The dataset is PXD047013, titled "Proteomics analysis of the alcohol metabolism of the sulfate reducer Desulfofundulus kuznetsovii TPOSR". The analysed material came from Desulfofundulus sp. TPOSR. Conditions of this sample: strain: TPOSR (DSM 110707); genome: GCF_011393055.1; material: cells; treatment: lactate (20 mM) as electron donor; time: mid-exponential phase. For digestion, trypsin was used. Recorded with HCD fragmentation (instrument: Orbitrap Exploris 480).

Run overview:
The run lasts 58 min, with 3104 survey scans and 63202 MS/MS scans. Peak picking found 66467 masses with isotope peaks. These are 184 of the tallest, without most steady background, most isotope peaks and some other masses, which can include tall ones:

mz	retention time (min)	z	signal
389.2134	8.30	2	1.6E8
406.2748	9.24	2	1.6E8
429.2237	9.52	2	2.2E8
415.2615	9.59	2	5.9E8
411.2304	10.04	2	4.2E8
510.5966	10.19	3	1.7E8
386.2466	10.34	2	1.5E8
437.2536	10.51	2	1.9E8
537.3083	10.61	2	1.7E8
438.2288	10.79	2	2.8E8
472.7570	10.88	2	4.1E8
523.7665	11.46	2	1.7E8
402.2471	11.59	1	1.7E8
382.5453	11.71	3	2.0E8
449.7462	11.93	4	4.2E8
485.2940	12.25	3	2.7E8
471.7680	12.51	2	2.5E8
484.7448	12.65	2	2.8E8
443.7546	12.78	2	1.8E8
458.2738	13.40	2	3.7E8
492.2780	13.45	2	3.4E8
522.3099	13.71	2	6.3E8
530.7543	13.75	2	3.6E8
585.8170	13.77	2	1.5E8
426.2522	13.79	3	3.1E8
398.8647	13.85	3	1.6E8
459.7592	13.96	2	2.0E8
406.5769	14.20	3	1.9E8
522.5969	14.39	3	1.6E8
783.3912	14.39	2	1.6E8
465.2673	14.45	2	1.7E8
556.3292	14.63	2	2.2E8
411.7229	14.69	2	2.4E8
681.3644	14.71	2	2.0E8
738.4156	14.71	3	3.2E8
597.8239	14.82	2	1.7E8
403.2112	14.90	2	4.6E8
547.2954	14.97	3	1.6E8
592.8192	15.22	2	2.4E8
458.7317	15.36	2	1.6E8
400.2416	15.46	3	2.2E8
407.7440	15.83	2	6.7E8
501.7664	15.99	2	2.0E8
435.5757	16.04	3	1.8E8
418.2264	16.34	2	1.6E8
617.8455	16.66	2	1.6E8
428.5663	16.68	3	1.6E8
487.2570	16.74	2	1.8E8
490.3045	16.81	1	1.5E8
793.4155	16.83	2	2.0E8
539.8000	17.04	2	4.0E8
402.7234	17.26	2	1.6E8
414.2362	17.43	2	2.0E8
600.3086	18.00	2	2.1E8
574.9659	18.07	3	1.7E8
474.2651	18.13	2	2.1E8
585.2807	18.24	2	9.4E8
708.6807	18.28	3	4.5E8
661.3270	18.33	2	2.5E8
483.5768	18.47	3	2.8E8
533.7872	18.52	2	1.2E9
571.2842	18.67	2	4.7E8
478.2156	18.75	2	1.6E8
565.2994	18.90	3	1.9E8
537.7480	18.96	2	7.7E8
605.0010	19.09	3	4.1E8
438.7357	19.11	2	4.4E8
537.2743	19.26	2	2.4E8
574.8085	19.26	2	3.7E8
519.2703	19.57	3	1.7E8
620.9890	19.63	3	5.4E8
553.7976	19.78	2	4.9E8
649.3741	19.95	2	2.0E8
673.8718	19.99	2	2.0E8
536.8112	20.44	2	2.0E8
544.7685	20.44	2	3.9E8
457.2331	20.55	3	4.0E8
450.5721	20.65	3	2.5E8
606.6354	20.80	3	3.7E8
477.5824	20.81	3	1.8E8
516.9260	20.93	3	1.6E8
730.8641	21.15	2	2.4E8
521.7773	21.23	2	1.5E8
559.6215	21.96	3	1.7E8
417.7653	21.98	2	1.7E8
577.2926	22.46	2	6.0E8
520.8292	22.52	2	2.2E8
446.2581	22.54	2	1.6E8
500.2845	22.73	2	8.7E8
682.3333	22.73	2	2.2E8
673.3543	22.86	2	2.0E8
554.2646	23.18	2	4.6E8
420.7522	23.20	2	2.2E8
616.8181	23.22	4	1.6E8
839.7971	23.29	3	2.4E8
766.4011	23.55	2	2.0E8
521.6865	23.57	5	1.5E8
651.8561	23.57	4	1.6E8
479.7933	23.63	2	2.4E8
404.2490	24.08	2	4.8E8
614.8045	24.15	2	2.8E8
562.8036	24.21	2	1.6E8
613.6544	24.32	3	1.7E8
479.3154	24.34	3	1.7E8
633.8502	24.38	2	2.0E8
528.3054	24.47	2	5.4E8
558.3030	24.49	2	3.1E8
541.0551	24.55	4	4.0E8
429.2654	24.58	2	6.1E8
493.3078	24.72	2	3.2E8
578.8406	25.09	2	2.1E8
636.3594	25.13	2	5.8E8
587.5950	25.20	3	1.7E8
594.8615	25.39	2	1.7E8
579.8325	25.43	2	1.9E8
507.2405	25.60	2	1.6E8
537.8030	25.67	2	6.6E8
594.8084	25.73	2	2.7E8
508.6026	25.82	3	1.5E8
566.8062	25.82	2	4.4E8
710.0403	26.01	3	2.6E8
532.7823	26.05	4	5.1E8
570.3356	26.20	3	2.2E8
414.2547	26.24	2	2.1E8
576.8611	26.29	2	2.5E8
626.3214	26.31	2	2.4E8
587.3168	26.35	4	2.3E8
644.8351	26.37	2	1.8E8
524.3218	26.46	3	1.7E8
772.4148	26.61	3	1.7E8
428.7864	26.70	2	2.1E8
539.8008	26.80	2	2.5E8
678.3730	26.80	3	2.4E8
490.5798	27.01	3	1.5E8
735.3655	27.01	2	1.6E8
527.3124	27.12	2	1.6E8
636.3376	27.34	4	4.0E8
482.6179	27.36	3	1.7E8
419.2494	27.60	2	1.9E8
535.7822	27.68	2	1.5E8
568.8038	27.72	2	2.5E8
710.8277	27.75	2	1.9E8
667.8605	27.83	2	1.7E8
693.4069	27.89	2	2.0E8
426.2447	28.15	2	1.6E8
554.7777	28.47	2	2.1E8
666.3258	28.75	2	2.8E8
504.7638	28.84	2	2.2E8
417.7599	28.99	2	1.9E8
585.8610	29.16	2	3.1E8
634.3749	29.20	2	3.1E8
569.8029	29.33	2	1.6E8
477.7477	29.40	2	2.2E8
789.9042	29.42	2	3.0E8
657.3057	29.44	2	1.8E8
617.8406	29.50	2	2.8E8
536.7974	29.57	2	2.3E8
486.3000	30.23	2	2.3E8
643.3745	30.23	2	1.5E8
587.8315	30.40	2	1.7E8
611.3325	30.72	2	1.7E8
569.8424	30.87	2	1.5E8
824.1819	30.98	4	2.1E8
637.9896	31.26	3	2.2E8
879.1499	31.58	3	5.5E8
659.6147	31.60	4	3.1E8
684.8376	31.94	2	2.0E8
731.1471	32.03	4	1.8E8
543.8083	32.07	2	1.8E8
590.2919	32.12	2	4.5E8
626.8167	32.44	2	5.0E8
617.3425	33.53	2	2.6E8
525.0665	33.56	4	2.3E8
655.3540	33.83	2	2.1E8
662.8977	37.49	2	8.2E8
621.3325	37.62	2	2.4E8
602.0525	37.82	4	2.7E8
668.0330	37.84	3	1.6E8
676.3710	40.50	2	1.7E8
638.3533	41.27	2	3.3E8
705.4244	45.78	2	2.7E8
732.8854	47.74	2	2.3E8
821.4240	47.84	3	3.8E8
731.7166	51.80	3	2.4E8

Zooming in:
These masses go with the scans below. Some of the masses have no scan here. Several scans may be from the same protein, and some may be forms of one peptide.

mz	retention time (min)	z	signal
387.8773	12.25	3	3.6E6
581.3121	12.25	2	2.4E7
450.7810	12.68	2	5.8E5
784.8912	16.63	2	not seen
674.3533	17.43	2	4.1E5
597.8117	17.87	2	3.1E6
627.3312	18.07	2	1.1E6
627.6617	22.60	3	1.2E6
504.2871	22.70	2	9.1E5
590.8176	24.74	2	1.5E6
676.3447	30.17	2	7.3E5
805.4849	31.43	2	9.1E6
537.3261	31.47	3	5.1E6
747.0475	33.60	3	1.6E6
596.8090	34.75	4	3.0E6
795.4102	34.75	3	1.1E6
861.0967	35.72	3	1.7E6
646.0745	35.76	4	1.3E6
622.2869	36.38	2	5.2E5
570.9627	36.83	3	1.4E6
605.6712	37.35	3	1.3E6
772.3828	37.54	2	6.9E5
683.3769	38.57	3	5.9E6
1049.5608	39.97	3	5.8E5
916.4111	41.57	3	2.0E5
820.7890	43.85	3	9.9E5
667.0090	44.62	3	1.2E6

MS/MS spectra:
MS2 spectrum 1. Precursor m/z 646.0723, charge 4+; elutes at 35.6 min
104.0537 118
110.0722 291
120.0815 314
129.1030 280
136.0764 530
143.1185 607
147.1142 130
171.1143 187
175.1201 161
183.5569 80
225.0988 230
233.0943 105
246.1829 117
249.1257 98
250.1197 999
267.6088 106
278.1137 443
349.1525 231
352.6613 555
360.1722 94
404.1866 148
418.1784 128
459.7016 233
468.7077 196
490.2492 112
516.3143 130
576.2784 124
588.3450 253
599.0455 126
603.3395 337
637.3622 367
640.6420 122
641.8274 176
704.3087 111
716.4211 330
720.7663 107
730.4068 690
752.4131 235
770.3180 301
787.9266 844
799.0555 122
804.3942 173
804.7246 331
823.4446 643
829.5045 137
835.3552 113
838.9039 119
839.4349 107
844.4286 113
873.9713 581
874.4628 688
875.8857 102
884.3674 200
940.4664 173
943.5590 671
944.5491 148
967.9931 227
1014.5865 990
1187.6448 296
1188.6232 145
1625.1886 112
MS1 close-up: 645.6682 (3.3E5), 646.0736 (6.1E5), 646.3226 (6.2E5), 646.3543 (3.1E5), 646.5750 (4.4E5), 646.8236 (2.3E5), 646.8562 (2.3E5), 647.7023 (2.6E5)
Sequence: AVHSHDGMTADWVRLPYEVLER
Confidence: firm
Annotated peaks:
- 104.0537: M immonium
- 110.0722: H immonium
- 136.0764: Y immonium
- 143.1185: a2
- 171.1143: b2
- 175.1201: y1
- 225.0988: internal HS
- 233.0943: internal MT
- 352.6613: b7^2
- 418.1784: b8^2
- 459.7016: b9-18^2
- 468.7077: b9^2
- 516.3143: y4
- 637.3622: y10^2
- 704.3087: b7
- 730.4068: y11^2
- 787.9266: y12^2
- 804.3942: y20^3
- 804.7246: y20^3 13C
- 823.4446: y13^2
- 835.3552: b8
- 838.9039: b15^2
- 873.9713: y14^2
- 967.9931: y16^2

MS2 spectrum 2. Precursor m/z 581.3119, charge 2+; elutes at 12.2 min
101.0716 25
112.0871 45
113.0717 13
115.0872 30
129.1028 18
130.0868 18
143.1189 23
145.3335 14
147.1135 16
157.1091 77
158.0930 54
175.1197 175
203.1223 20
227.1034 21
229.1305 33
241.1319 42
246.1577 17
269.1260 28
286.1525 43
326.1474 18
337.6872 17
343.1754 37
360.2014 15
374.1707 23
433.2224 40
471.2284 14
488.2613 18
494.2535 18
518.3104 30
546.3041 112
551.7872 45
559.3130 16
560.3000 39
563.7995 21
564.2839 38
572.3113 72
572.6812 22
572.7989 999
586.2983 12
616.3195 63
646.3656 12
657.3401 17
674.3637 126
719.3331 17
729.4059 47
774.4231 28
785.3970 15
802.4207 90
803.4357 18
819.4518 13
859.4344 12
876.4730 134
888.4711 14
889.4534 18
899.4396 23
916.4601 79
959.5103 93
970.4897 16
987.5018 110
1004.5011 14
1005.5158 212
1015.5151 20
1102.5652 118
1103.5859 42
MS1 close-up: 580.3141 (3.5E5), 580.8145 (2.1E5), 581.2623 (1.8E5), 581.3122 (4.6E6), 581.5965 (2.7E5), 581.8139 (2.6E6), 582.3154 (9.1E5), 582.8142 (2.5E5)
Sequence: REFIQQNAR
Confidence: firm
Annotated peaks:
- 101.0716: Q immonium
- 112.0871: R-17 immonium
- 157.1091: y1-18
- 158.0930: y1-17
- 175.1197: y1
- 229.1305: y2-17
- 246.1577: y2
- 269.1260: b2-17
- 286.1525: b2
- 337.6872: b5^2
- 343.1754: y3-17
- 360.2014: y3
- 433.2224: b3
- 471.2284: y4-17
- 488.2613: y4
- 494.2535: b8^2
- 518.3104: a4
- 546.3041: b4
- 572.3113: precursor-18^2
- 572.7989: precursor-17^2
- 616.3195: y5
- 646.3656: a5
- 657.3401: b5-17
- 674.3637: b5
- 729.4059: y6
- 785.3970: b6-17
- 802.4207: b6
- 859.4344: y7-17
- 876.4730: y7
- 888.4711: a7
- 899.4396: b7-17
- 916.4601: b7
- 959.5103: a8
- 970.4897: b8-17
- 987.5018: b8
- 1005.5158: y8

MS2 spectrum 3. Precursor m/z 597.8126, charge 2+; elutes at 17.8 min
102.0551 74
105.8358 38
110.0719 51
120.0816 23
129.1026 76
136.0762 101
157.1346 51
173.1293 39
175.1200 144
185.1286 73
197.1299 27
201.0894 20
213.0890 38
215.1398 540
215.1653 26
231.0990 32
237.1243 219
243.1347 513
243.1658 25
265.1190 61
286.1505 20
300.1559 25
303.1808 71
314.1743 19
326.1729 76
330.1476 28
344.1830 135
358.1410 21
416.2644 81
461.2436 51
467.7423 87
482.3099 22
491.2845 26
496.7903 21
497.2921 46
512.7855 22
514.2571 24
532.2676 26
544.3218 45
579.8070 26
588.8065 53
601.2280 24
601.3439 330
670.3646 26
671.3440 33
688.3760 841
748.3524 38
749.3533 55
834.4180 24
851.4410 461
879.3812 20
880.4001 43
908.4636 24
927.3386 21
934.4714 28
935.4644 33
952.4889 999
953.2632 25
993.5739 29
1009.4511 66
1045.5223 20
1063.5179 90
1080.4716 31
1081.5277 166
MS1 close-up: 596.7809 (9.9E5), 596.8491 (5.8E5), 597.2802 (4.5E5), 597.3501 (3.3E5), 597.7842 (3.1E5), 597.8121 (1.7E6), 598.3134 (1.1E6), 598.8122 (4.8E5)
Sequence: LETYSGQLQR
Confidence: firm
Annotated peaks:
- 102.0551: E immonium
- 136.0762: Y immonium
- 175.1200: y1
- 213.0890: internal ET-18
- 215.1398: a2
- 231.0990: internal ET
- 237.1243: internal TY-28
- 243.1347: b2
- 265.1190: internal TY
- 286.1505: y2-17
- 303.1808: y2
- 326.1729: b3-18
- 344.1830: b3
- 416.2644: y3
- 467.7423: y8-18^2
- 532.2676: y9-18^2
- 544.3218: y4
- 588.8065: precursor-18^2
- 601.3439: y5
- 670.3646: y6-18
- 671.3440: y6-17
- 688.3760: y6
- 834.4180: y7-17
- 851.4410: y7
- 934.4714: y8-18
- 935.4644: y8-17
- 952.4889: y8
- 1063.5179: y9-18
- 1081.5277: y9

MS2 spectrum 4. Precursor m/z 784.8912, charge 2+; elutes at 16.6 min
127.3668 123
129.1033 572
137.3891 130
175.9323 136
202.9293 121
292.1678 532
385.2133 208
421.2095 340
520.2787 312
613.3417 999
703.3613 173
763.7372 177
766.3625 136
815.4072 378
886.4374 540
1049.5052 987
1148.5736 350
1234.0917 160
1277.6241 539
Sequence: YKEVYASDPAAAAGR
Confidence: firm
Annotated peaks:
- 292.1678: b2
- 421.2095: b3
- 520.2787: b4
- 613.3417: y7
- 703.3613: y14^2
- 815.4072: y9
- 886.4374: y10
- 1049.5052: y11
- 1148.5736: y12
- 1277.6241: y13

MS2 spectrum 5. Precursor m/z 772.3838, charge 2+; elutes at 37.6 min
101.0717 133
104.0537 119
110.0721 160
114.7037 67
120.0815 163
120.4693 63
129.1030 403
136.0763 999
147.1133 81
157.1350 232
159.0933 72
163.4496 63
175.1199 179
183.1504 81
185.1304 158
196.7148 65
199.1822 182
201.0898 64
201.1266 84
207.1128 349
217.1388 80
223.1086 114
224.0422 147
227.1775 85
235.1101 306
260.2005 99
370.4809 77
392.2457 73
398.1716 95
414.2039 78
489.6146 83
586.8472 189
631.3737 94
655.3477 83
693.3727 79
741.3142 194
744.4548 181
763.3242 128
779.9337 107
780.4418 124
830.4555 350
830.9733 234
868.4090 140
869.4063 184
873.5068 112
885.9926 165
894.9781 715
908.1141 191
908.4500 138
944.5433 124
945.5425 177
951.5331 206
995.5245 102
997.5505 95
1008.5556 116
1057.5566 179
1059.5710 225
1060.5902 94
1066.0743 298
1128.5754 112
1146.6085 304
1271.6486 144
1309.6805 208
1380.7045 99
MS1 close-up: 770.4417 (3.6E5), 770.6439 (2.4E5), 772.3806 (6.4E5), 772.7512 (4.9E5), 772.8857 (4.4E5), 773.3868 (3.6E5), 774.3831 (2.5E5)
Sequence: YAYSDAELEEILK
Confidence: firm
Annotated peaks:
- 129.1030: y1-18
- 136.0763: Y immonium
- 147.1133: y1
- 207.1128: a2
- 235.1101: b2
- 260.2005: y2
- 398.1716: b3
- 631.3737: y5
- 655.3477: y11^2
- 744.4548: y6
- 873.5068: y7
- 944.5433: y8
- 1059.5710: y9
- 1146.6085: y10
- 1309.6805: y11
- 1380.7045: y12

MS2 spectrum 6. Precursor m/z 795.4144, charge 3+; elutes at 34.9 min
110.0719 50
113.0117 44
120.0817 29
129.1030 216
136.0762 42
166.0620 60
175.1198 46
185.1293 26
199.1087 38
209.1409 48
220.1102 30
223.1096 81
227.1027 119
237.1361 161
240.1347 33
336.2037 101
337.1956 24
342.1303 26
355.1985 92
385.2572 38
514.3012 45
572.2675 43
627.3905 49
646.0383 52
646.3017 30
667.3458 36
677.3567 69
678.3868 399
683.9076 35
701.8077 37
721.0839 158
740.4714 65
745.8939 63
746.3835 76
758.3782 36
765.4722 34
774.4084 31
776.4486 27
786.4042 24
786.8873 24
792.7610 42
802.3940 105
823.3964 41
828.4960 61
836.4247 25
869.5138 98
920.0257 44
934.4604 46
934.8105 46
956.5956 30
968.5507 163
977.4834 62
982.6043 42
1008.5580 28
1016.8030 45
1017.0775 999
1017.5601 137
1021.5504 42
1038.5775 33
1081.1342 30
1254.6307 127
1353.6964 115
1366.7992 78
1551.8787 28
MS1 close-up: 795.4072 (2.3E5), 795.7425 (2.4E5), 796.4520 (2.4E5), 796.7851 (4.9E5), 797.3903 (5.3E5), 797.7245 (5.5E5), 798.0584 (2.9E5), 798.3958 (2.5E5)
Sequence: SHHNVGGLPEDMQLELIEPLR
Confidence: good
Annotated peaks:
- 110.0719: H immonium
- 175.1198: y1
- 385.2572: y3
- 514.3012: y4
- 572.2675: b11^2
- 627.3905: y5
- 701.8077: b13^2
- 740.4714: y6
- 774.4084: a8
- 802.3940: b8
- 869.5138: y7
- 982.6043: y8

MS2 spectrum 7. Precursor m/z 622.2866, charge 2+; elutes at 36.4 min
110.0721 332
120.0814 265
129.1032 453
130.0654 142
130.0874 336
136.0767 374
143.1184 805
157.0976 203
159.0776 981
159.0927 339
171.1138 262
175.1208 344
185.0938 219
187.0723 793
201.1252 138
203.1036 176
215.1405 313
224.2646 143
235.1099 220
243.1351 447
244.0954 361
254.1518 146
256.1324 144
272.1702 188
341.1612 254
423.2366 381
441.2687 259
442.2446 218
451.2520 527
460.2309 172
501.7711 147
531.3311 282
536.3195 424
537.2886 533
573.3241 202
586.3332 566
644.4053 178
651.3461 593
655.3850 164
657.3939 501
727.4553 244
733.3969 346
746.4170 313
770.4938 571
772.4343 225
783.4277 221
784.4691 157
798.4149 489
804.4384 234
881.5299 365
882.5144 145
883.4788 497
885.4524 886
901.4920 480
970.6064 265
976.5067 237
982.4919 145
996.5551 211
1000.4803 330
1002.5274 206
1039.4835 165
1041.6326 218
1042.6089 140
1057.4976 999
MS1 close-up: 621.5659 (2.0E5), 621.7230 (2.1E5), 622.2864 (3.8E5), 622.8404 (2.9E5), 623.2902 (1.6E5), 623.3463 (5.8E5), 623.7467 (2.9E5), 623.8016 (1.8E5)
Sequence: DAGDSFDIFTR
Confidence: firm
Annotated peaks:
- 120.0814: F immonium
- 159.0776: a2
- 175.1208: y1
- 187.0723: b2
- 244.0954: b3
- 423.2366: y3
- 536.3195: y4
- 651.3461: y5
- 798.4149: y6
- 885.4524: y7
- 1000.4803: y8
- 1039.4835: y9-18
- 1057.4976: y9

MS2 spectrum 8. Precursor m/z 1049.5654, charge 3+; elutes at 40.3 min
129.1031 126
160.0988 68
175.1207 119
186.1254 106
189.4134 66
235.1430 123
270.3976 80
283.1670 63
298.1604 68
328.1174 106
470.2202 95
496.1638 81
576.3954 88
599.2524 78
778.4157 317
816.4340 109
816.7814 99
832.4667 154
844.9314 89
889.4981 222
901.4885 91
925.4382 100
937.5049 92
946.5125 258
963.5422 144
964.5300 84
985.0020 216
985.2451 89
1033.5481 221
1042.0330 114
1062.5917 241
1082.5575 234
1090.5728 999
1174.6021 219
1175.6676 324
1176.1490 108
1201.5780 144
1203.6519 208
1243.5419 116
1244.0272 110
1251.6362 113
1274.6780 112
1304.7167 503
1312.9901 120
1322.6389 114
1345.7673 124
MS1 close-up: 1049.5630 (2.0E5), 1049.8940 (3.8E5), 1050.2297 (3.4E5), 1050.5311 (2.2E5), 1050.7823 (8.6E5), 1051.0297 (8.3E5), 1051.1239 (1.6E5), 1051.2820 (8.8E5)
Sequence: HLLVLSGGGEVIEPDDGIAAIGSGGPYALAAAR
Confidence: good
Annotated peaks:
- 175.1207: y1
- 328.1174: internal PDD
- 576.3954: b5
- 832.4667: y8
- 844.9314: b17^2
- 889.4981: y9
- 946.5125: y10
- 963.5422: b10
- 1033.5481: y11
- 1062.5917: b11
- 1090.5728: y12
- 1175.6676: b12
- 1203.6519: y13
- 1274.6780: y14
- 1304.7167: b13

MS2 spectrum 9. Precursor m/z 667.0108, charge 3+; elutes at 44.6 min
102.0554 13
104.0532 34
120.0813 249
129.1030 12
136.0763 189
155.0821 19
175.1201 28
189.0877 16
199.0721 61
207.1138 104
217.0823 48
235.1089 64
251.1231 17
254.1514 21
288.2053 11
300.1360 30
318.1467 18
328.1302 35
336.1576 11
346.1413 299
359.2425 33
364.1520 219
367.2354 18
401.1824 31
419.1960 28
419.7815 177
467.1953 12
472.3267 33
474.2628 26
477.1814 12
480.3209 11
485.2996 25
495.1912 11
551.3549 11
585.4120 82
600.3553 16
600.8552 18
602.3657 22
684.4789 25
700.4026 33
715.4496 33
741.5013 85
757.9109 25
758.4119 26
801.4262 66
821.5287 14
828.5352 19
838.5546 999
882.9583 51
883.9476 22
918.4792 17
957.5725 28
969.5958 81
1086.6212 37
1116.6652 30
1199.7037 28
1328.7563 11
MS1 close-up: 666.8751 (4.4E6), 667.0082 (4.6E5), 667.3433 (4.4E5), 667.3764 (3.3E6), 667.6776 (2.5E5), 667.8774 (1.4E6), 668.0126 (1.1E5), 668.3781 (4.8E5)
Relative to scan 5, this peptide measures about 455.26 Da heavier. Shared peaks include that scan's b2. Moved by the same mass: that scan's y1 to 602.3657 (y5 here), y2 to 715.4496 (y6 here), y5 to 1086.6212 (y9 here), y6 to 1199.7037 (y10 here), y7 to 1328.7563 (y11 here).
Sequence: YAYSDAELEEILKEIGR
Confidence: firm
Annotated peaks:
- 102.0554: E immonium
- 136.0763: Y immonium
- 175.1201: y1
- 207.1138: a2
- 235.1089: b2
- 467.1953: b4-18
- 600.3553: y10^2
- 600.8552: y10^2 13C
- 602.3657: y5
- 700.4026: y12^2
- 715.4496: y6
- 757.9109: y13^2
- 758.4119: y13^2 13C
- 801.4262: y14^2
- 828.5352: y7
- 882.9583: y15^2
- 918.4792: y16^2
- 957.5725: y8
- 1086.6212: y9
- 1199.7037: y10
- 1328.7563: y11
Likely interfering peptide: ESFMPGVLLAIR, charge 2, m/z 666.87; its peaks: b2 217.0823, y2 288.2053, y3 359.2425, b3 364.1520, y4 472.3267, b4 495.1912, y5 585.4120, y6 684.4789, y7 741.5013, y8 838.5546, y9 969.5958, y10 1116.6652

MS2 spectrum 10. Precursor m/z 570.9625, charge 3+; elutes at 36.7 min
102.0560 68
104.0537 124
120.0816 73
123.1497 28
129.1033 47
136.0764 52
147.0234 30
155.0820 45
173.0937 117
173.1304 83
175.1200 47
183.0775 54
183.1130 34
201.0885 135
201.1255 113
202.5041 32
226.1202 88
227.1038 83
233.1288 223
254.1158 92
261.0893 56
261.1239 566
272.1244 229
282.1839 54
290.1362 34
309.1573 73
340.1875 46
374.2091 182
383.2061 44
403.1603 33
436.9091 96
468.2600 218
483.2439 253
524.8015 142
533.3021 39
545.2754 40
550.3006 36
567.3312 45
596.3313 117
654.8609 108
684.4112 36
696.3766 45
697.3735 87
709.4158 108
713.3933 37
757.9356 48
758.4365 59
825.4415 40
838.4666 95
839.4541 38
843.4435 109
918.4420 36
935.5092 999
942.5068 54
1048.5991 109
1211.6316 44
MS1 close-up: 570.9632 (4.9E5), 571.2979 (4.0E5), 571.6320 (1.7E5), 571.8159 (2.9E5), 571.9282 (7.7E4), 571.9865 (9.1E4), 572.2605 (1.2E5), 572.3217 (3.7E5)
Sequence: EAAMPYLPELLGGHGR
Confidence: firm
Annotated peaks:
- 102.0560: a1
- 104.0537: M immonium
- 136.0764: Y immonium
- 173.0937: a2
- 175.1200: y1
- 183.0775: b2-18
- 201.0885: b2
- 227.1038: internal PE
- 233.1288: internal PY-28
- 254.1158: b3-18
- 261.1239: internal PY
- 272.1244: b3
- 340.1875: internal LPE
- 374.2091: internal PYL
- 403.1603: b4
- 468.2600: y9^2
- 483.2439: y5
- 524.8015: y10^2
- 596.3313: y6
- 654.8609: y12^2
- 709.4158: y7
- 713.3933: internal PYLPEL
- 838.4666: y8
- 935.5092: y9
- 1048.5991: y10

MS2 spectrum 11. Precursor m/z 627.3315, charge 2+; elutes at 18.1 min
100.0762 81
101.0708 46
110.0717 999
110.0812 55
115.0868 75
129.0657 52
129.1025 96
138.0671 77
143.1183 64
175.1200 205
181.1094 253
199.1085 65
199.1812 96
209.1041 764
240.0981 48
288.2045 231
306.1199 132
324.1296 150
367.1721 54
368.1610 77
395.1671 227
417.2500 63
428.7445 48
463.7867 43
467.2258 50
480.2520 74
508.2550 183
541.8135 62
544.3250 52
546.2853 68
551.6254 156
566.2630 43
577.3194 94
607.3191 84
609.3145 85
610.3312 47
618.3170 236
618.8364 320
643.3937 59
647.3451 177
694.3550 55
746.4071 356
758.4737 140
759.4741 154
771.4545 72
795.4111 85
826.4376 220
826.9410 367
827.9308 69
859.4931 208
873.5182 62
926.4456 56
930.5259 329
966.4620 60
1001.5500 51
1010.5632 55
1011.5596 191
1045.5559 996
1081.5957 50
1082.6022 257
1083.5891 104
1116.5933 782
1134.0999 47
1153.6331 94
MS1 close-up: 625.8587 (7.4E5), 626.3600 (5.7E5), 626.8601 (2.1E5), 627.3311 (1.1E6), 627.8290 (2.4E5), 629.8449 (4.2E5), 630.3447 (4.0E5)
Sequence: HADAIVTEEIR
Confidence: firm
Annotated peaks:
- 110.0717: H immonium
- 175.1200: y1
- 181.1094: a2
- 209.1041: b2
- 288.2045: y2
- 306.1199: b3-18
- 324.1296: b3
- 367.1721: a4
- 395.1671: b4
- 417.2500: y3
- 508.2550: b5
- 546.2853: y4
- 607.3191: b6
- 618.3170: precursor-18^2
- 647.3451: y5
- 746.4071: y6
- 859.4931: y7
- 930.5259: y8
- 966.4620: b9
- 1045.5559: y9
- 1116.5933: y10

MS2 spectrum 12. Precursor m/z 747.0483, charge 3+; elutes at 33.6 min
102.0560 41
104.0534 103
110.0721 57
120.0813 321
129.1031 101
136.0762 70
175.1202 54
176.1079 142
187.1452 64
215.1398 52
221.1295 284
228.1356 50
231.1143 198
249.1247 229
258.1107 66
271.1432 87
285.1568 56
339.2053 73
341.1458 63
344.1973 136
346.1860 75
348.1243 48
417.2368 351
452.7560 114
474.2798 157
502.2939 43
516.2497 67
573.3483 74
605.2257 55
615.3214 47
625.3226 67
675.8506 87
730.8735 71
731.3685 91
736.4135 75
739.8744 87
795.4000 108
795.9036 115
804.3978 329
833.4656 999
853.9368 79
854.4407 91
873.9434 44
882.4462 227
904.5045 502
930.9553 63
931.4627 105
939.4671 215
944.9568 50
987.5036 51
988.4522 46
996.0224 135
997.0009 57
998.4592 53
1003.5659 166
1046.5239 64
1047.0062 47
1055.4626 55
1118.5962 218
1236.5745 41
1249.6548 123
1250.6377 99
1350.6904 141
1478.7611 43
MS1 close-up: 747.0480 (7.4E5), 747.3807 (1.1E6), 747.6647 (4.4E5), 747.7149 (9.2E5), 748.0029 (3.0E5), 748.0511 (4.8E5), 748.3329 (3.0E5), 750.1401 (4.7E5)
Sequence: no peptide assigned

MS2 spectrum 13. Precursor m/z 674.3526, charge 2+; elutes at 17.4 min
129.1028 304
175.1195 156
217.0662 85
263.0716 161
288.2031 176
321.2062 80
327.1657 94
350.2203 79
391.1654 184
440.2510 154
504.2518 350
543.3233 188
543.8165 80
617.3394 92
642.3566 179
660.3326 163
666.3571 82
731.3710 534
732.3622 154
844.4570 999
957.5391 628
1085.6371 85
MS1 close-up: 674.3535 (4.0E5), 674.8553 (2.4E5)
Sequence: M(+15.99)DKILANEEIR
Confidence: firm
Annotated peaks:
- 175.1195: y1
- 263.0716: b2
- 288.2031: y2
- 327.1657: b3-64
- 391.1654: b3
- 440.2510: b4-64
- 504.2518: b4
- 543.3233: y9^2
- 617.3394: b5
- 642.3566: precursor-64^2
- 660.3326: y5
- 731.3710: y6
- 844.4570: y7
- 957.5391: y8
- 1085.6371: y9

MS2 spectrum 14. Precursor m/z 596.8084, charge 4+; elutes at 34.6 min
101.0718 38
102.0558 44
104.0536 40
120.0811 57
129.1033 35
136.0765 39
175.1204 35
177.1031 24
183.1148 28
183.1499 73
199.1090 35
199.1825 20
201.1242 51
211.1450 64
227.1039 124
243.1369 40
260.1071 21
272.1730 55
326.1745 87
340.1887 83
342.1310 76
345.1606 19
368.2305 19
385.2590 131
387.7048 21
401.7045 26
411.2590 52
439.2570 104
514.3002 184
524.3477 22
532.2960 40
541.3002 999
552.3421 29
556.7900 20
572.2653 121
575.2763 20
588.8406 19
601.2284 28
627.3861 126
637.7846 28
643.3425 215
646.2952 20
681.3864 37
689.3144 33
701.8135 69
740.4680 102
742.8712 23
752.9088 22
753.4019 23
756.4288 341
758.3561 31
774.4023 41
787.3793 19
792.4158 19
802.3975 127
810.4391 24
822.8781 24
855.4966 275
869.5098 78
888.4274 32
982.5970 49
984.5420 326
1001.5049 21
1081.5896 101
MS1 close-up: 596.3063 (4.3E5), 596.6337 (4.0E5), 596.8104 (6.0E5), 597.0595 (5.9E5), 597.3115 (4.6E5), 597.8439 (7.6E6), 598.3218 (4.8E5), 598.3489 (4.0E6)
The same neutral mass as scan 6, at another charge and at about the same time. Recurring here: that scan's b13^2, y1, y3, y4, y5, y6, y7 and y8.
Sequence: SHHNVGGLPEDMQLELIEPLR
Confidence: firm
Annotated peaks:
- 101.0718: Q immonium
- 102.0558: E immonium
- 104.0536: M immonium
- 175.1204: y1
- 340.1887: internal LPE
- 342.1310: internal PED
- 345.1606: b7^2
- 368.2305: y3-17
- 385.2590: y3
- 401.7045: b8^2
- 514.3002: y4
- 572.2653: b11^2
- 575.2763: b5
- 601.2284: internal PEDMQ
- 627.3861: y5
- 637.7846: b12^2
- 689.3144: b7
- 701.8135: b13^2
- 740.4680: y6
- 758.3561: b14^2
- 774.4023: a8
- 802.3975: b8
- 822.8781: b15^2
- 869.5098: y7
- 982.5970: y8

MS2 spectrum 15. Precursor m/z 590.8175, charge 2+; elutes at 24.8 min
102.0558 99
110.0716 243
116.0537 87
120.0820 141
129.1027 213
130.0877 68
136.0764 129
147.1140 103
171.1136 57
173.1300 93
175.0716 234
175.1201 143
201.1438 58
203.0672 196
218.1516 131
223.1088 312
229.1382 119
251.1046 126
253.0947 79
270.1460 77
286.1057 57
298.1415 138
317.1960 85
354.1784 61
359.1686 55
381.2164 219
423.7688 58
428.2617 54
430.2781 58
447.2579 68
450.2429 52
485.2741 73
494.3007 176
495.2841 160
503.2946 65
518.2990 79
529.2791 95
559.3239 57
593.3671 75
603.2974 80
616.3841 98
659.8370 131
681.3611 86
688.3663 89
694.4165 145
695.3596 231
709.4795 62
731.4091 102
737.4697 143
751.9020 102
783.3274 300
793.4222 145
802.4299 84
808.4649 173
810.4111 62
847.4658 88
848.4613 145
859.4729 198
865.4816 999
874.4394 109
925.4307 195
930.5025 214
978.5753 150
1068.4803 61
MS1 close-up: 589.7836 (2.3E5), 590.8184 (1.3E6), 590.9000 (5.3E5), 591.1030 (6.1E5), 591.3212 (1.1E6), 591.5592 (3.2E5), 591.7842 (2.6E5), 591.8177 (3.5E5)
Sequence: DSIGNTVLYAK
Confidence: firm
Annotated peaks:
- 129.1027: y1-18
- 130.0877: y1-17
- 136.0764: Y immonium
- 147.1140: y1
- 175.0716: a2
- 203.0672: b2
- 218.1516: y2
- 298.1415: b3-18
- 381.2164: y3
- 494.3007: y4
- 593.3671: y5
- 694.4165: y6
- 808.4649: y7
- 847.4658: y8-18
- 848.4613: y8-17
- 865.4816: y8
- 978.5753: y9
Likely interfering peptide: HDKRFEHPTGIAITVSDTAGEEEIAAR, charge 5, m/z 590.90; its peaks: y1 175.1201, b2 253.0947, y3 317.1960, y4 430.2781, y5 559.3239, y6 688.3663

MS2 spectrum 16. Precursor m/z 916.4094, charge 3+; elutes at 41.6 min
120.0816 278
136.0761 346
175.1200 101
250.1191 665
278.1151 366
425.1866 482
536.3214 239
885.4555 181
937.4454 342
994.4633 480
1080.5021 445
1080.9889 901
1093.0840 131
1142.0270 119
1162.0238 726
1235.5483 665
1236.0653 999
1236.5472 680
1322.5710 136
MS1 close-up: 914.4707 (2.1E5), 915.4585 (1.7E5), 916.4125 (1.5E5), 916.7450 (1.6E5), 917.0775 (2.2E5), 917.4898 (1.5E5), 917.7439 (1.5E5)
Compared with scan 7, the neutral mass is about 1503.65 Da heavier. The peaks in common include scan 7's y1, y4 and y7.
Sequence: NYFYGDNPTEFRDAGDSFDIFTR
Confidence: good
Annotated peaks:
- 120.0816: F immonium
- 136.0761: Y immonium
- 175.1200: y1
- 250.1191: a2
- 278.1151: b2
- 425.1866: b3
- 536.3214: y4
- 885.4555: y7
- 937.4454: y16^2
- 994.4633: y17^2
- 1080.5021: y19^2
- 1162.0238: y20^2
- 1235.5483: y21^2
- 1236.5472: b21^2

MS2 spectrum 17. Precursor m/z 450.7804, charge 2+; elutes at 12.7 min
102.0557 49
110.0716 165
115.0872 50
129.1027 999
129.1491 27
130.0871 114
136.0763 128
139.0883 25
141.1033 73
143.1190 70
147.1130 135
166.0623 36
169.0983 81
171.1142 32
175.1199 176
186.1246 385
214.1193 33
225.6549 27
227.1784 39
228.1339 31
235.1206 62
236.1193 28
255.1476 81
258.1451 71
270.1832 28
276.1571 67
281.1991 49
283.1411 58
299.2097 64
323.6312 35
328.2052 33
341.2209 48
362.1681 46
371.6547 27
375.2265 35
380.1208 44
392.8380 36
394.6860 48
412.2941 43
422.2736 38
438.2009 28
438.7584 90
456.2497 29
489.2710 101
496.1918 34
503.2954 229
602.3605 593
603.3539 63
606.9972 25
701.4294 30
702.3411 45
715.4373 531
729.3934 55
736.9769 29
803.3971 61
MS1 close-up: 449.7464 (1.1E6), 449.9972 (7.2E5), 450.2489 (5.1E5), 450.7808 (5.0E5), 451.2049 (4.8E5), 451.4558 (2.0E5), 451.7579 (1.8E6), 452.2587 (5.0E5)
Sequence: GKILNVEK
Confidence: firm
Annotated peaks:
- 102.0557: E immonium
- 129.1027: y1-18
- 130.0871: y1-17
- 147.1130: y1
- 169.0983: b2-17
- 186.1246: b2
- 214.1193: internal NV
- 227.1784: internal IL
- 228.1339: internal LN
- 258.1451: y2-18
- 276.1571: y2
- 281.1991: b3-18
- 299.2097: b3
- 341.2209: internal ILN
- 375.2265: y3
- 412.2941: b4
- 422.2736: y7^2
- 456.2497: internal LNVE
- 489.2710: y4
- 602.3605: y5
- 715.4373: y6

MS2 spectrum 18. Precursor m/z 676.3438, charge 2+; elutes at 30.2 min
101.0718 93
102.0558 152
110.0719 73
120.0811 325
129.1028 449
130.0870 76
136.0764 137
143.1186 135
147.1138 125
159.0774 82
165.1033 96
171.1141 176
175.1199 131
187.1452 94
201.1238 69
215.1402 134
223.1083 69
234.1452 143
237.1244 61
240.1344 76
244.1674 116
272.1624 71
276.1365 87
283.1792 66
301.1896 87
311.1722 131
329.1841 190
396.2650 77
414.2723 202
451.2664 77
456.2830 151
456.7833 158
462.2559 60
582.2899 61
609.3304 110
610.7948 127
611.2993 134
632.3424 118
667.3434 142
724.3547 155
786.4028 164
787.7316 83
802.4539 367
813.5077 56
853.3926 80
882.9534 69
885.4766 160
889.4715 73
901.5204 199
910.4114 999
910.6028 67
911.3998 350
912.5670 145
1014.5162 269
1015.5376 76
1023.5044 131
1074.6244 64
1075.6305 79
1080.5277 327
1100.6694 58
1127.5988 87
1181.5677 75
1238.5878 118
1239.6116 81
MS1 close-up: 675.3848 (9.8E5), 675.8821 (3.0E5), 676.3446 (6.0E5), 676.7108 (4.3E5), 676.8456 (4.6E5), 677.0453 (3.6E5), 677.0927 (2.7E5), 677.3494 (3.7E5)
Sequence: LGTGIGEDFDLSK
Confidence: fair
Lower-ranked matches: LGTGIGEDFDISK - speculative
I/L variants: identical fragment masses.
Annotated peaks (top candidate):
- 102.0558: E immonium
- 120.0811: F immonium
- 129.1028: y1-18
- 130.0870: y1-17
- 143.1186: a2
- 147.1138: y1
- 159.0774: internal GT
- 171.1141: b2
- 201.1238: internal LS
- 234.1452: y2
- 244.1674: a3
- 272.1624: b3
- 301.1896: a4
- 311.1722: b4-18
- 329.1841: b4
- 462.2559: y4
- 582.2899: y11-18^2
- 609.3304: y5
- 610.7948: y12-18^2
- 611.2993: y12-18^2 13C
- 667.3434: precursor-18^2
- 724.3547: y6
- 853.3926: y7
- 910.4114: y8
- 1023.5044: y9
- 1080.5277: y10
- 1181.5677: y11
- 1238.5878: y12

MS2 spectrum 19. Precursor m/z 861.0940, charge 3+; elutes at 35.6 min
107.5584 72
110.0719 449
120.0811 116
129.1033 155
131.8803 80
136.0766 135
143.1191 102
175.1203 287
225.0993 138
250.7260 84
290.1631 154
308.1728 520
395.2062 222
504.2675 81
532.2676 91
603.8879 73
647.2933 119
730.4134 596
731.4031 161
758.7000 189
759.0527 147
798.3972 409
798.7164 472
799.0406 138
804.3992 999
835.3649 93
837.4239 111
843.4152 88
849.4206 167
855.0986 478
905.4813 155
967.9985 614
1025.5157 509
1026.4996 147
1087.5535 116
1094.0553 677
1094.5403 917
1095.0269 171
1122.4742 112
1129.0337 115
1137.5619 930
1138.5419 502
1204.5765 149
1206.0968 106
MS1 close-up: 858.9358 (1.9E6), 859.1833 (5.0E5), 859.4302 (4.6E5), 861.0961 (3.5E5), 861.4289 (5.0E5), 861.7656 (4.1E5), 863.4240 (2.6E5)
The same neutral mass as scan 1, at another charge and at about the same time. Shared peaks include scan 1's b8, y1, y11^2, y16^2 and y20^3.
Sequence: AVHSHDGMTADWVRLPYEVLER
Confidence: good
Annotated peaks:
- 110.0719: H immonium
- 136.0766: Y immonium
- 143.1191: a2
- 175.1203: y1
- 225.0993: internal HS
- 290.1631: b3-18
- 308.1728: b3
- 395.2062: b4
- 532.2676: b5
- 647.2933: b6
- 730.4134: y11^2
- 804.3992: y20^3
- 835.3649: b8
- 837.4239: y21^3
- 855.0986: precursor-18^3
- 905.4813: y7
- 967.9985: y16^2
- 1025.5157: y17^2
- 1094.0553: y18^2
- 1122.4742: b11
- 1137.5619: y19^2
- 1206.0968: y20^2

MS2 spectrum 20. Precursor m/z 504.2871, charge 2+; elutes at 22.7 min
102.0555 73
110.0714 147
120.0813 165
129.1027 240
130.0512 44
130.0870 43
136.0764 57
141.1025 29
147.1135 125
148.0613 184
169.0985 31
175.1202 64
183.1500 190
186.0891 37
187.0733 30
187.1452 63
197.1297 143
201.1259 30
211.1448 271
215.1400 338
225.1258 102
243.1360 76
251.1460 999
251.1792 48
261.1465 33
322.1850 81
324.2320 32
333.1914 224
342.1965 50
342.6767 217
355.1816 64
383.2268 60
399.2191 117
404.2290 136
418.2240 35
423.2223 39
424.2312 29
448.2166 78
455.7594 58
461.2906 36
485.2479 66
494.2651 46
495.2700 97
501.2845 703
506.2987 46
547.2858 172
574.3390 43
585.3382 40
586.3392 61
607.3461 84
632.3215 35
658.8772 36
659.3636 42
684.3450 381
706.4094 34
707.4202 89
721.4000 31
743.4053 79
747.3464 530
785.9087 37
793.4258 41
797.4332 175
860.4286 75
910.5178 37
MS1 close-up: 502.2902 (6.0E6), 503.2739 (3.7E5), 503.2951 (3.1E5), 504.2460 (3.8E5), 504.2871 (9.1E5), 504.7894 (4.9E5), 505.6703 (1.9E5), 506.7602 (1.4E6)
Sequence: PLIHVDASR
Confidence: firm
Annotated peaks:
- 110.0714: H immonium
- 175.1202: y1
- 183.1500: a2
- 211.1448: b2
- 324.2320: b3
- 333.1914: y3
- 342.6767: y6^2
- 399.2191: y7^2
- 448.2166: y4
- 455.7594: y8^2
- 461.2906: b4
- 547.2858: y5
- 684.3450: y6
- 797.4332: y7
- 910.5178: y8

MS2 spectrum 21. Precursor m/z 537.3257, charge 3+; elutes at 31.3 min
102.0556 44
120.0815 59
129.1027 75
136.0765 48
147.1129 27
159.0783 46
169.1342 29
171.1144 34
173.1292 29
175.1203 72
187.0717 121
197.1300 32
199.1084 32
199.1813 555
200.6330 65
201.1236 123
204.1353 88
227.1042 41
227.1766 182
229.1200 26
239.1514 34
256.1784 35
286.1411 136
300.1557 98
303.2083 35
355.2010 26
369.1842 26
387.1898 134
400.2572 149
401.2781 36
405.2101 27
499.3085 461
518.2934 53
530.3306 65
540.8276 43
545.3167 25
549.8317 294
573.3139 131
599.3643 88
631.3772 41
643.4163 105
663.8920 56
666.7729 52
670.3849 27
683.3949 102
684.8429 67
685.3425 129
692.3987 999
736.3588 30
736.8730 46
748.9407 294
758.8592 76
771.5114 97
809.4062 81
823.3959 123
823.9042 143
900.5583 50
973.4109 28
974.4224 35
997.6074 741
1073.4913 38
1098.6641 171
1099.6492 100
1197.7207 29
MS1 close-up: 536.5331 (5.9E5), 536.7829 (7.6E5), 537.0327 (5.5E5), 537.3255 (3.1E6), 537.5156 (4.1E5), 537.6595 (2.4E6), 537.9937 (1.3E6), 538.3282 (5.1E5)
Sequence: ILGEVTPEKLE(+14.02)IVR
Confidence: good
Annotated peaks:
- 102.0556: E immonium
- 159.0783: internal GE-28
- 171.1144: internal LG
- 173.1292: internal VT-28
- 175.1203: y1
- 187.0717: internal GE
- 199.1084: internal TP
- 199.1813: a2
- 201.1236: internal VT
- 227.1042: internal PE
- 227.1766: b2
- 229.1200: internal EV
- 256.1784: y2-18
- 286.1411: internal GEV
- 300.1557: internal LGE
- 355.2010: internal PEK
- 387.1898: internal GEVT
- 499.3085: y8^2
- 530.3306: y4
- 540.8276: b10^2
- 549.8317: y9^2
- 599.3643: y10^2
- 643.4163: y5
- 663.8920: y11^2
- 683.3949: y12-18^2
- 692.3987: y12^2
- 748.9407: y13^2
- 771.5114: y6
- 900.5583: y7
- 997.6074: y8
- 1098.6641: y9
- 1197.7207: y10

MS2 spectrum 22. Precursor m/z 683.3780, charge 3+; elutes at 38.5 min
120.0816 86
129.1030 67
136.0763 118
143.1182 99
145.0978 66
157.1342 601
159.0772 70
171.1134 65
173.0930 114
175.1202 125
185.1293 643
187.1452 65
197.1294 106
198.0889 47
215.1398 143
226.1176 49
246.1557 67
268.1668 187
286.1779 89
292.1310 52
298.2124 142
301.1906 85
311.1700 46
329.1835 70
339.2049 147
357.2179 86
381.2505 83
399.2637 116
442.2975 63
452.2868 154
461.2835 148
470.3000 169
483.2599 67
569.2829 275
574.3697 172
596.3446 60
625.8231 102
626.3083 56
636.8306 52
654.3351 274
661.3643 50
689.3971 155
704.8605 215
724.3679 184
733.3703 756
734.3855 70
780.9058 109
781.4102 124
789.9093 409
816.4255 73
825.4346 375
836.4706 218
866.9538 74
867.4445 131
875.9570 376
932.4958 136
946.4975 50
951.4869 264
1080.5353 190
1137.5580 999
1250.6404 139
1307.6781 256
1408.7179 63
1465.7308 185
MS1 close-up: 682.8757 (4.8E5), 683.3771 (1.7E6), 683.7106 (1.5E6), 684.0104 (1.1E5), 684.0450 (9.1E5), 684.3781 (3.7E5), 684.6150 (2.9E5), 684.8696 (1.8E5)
Sequence: ALITALGTGIGEDFDISKAR
Confidence: tentative
Lower-ranked matches: ALITALGTGIGEDFDLSKAR - tentative
I/L variants: identical fragment masses.
Annotated peaks (top candidate):
- 120.0816: F immonium
- 143.1182: internal LG-28
- 145.0978: internal TA-28
- 157.1342: a2
- 159.0772: internal GT
- 171.1134: internal LG
- 173.0930: internal TA
- 175.1202: y1
- 185.1293: b2
- 187.1452: internal IT-28
- 197.1294: internal IT-18
- 215.1398: internal IT
- 246.1557: y2
- 268.1668: internal ITA-18
- 286.1779: internal ITA
- 298.2124: b3
- 329.1835: internal LGTG
- 381.2505: b4-18
- 399.2637: b4
- 452.2868: b5-18
- 461.2835: y4
- 470.3000: b5
- 569.2829: y10^2
- 574.3697: y5
- 625.8231: y11^2
- 654.3351: y12^2
- 689.3971: y6
- 704.8605: y13^2
- 724.3679: y14-18^2
- 733.3703: y14^2
- 780.9058: y15-18^2
- 781.4102: y15-17^2
- 789.9093: y15^2
- 816.4255: y16-18^2
- 825.4346: y16^2
- 836.4706: y7
- 866.9538: y17-18^2
- 867.4445: y17-17^2
- 875.9570: y17^2
- 932.4958: y18^2
- 951.4869: y8
- 1080.5353: y9
- 1137.5580: y10
- 1250.6404: y11
- 1307.6781: y12
- 1408.7179: y13
- 1465.7308: y14

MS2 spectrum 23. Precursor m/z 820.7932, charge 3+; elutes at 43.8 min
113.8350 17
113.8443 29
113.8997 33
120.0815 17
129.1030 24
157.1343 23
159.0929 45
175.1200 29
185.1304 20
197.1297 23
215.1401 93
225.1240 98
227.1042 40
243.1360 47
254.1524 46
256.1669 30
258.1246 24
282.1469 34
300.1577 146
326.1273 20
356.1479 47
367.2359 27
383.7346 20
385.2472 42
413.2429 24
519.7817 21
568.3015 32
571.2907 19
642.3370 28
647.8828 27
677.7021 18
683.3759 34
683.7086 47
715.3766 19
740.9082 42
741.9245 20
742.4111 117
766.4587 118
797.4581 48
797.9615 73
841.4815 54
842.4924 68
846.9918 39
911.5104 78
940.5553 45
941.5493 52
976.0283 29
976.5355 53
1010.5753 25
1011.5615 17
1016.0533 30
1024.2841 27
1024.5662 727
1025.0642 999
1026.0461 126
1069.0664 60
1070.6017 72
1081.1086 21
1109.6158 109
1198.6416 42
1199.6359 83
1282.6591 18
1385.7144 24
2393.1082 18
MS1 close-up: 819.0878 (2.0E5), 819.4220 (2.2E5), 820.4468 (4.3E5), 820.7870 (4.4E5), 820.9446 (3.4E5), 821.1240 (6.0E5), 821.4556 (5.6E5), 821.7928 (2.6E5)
Sequence: ELGLPEEVLWRQPFPGPGLAVR
Confidence: firm
Annotated peaks:
- 120.0815: F immonium
- 157.1343: internal LA-28
- 159.0929: W immonium
- 175.1200: y1
- 185.1304: internal LA
- 215.1401: a2
- 225.1240: b2-18
- 227.1042: internal PE
- 243.1360: b2
- 282.1469: b3-18
- 300.1577: b3
- 356.1479: internal PEE
- 383.7346: y8^2
- 385.2472: a4
- 413.2429: b4
- 568.3015: internal WRQP
- 647.8828: y12^2
- 740.9082: y13^2
- 766.4587: y8
- 797.4581: y14^2
- 797.9615: y14^2 13C
- 846.9918: y15^2
- 911.5104: y16^2
- 976.0283: y17^2
- 976.5355: y17^2 13C
- 1010.5753: y10
- 1016.0533: y18-17^2
- 1024.5662: y18^2
- 1025.0642: y18^2 13C
- 1081.1086: y19^2
- 1109.6158: y20^2

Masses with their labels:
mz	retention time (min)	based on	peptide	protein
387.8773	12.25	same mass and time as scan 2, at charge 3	REFIQQNAR	gyrB
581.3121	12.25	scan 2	REFIQQNAR	gyrB
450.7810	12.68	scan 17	GKILNVEK	gyrB
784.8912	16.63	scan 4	YKEVYASDPAAAAGR	Acetoin utilization deacetylase AcuC (A0A1M6JR17)
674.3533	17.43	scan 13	M(+15.99)DKILANEEIR	gyrB
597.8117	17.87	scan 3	LETYSGQLQR	hslV
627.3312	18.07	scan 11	HADAIVTEEIR	guaA
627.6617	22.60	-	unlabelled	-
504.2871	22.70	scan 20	PLIHVDASR	guaA
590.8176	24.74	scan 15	DSIGNTVLYAK	Predicted nucleotide-binding protein, sugar kinase/HSP70/actin superfamily (A0A1M6LKE8)
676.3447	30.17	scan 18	LGTGIGEDFDLSK (I or L uncertain)	gyrB
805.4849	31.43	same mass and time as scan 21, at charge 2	ILGEVTPEKLE(+14.02)IVR	guaA
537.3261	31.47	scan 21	ILGEVTPEKLE(+14.02)IVR	guaA
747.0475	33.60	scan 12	unlabelled	-
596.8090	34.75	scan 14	SHHNVGGLPEDMQLELIEPLR	guaA
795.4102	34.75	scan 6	SHHNVGGLPEDMQLELIEPLR	guaA
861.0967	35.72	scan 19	AVHSHDGMTADWVRLPYEVLER	guaA
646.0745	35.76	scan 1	AVHSHDGMTADWVRLPYEVLER	guaA
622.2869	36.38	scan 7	DAGDSFDIFTR	Hydrophobic/amphiphilic exporter-1, HAE1 family (A0A1M6CQV4)
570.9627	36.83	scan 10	EAAMPYLPELLGGHGR	Predicted nucleotide-binding protein, sugar kinase/HSP70/actin superfamily (A0A1M6LKE8)
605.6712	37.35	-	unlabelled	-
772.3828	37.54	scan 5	YAYSDAELEEILK	gyrB
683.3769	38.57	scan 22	ALITALGTGIGEDFDISKAR (I or L uncertain)	gyrB
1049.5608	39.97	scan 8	HLLVLSGGGEVIEPDDGIAAIGSGGPYALAAAR	hslV
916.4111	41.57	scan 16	NYFYGDNPTEFRDAGDSFDIFTR	Hydrophobic/amphiphilic exporter-1, HAE1 family (A0A1M6CQV4)
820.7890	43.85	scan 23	ELGLPEEVLWRQPFPGPGLAVR	guaA
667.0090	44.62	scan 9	YAYSDAELEEILKEIGR	gyrB

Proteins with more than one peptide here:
- Scans 1, 6, 11, 14, 19, 20, 21 and 23: 6 peptides of GMP synthase [glutamine-hydrolyzing] (guaA, A0A1M6IVY8, Desulfofundulus thermosubterraneus). These scans cover residues 276-284, 346-366, 379-425 and 463-484 of its 514 residues.
- Scans 2, 5, 9, 13, 17, 18 and 22: 7 peptides of DNA gyrase subunit B (gyrB, A0A1M6D121, Desulfofundulus thermosubterraneus). These scans cover residues 451-458, 461-491, 547-563 and 621-629 of its 636 residues.
- Scans 3 and 8: 2 peptides of ATP-dependent protease subunit HslV (hslV, A0A1M6EY26, Desulfofundulus thermosubterraneus). These scans cover residues 69-78 and 107-139 of its 176 residues.
- Scans 7 and 16: 2 peptides of Hydrophobic/amphiphilic exporter-1, HAE1 family (SAMN02745219_00720, A0A1M6CQV4, Desulfofundulus thermosubterraneus). These scans cover residues 754-776 of its 1050 residues.
- Scans 10 and 15: 2 peptides of Predicted nucleotide-binding protein, sugar kinase/HSP70/actin superfamily (SAMN02745219_03171, A0A1M6LKE8, Desulfofundulus thermosubterraneus). These scans cover residues 266-292 of its 362 residues.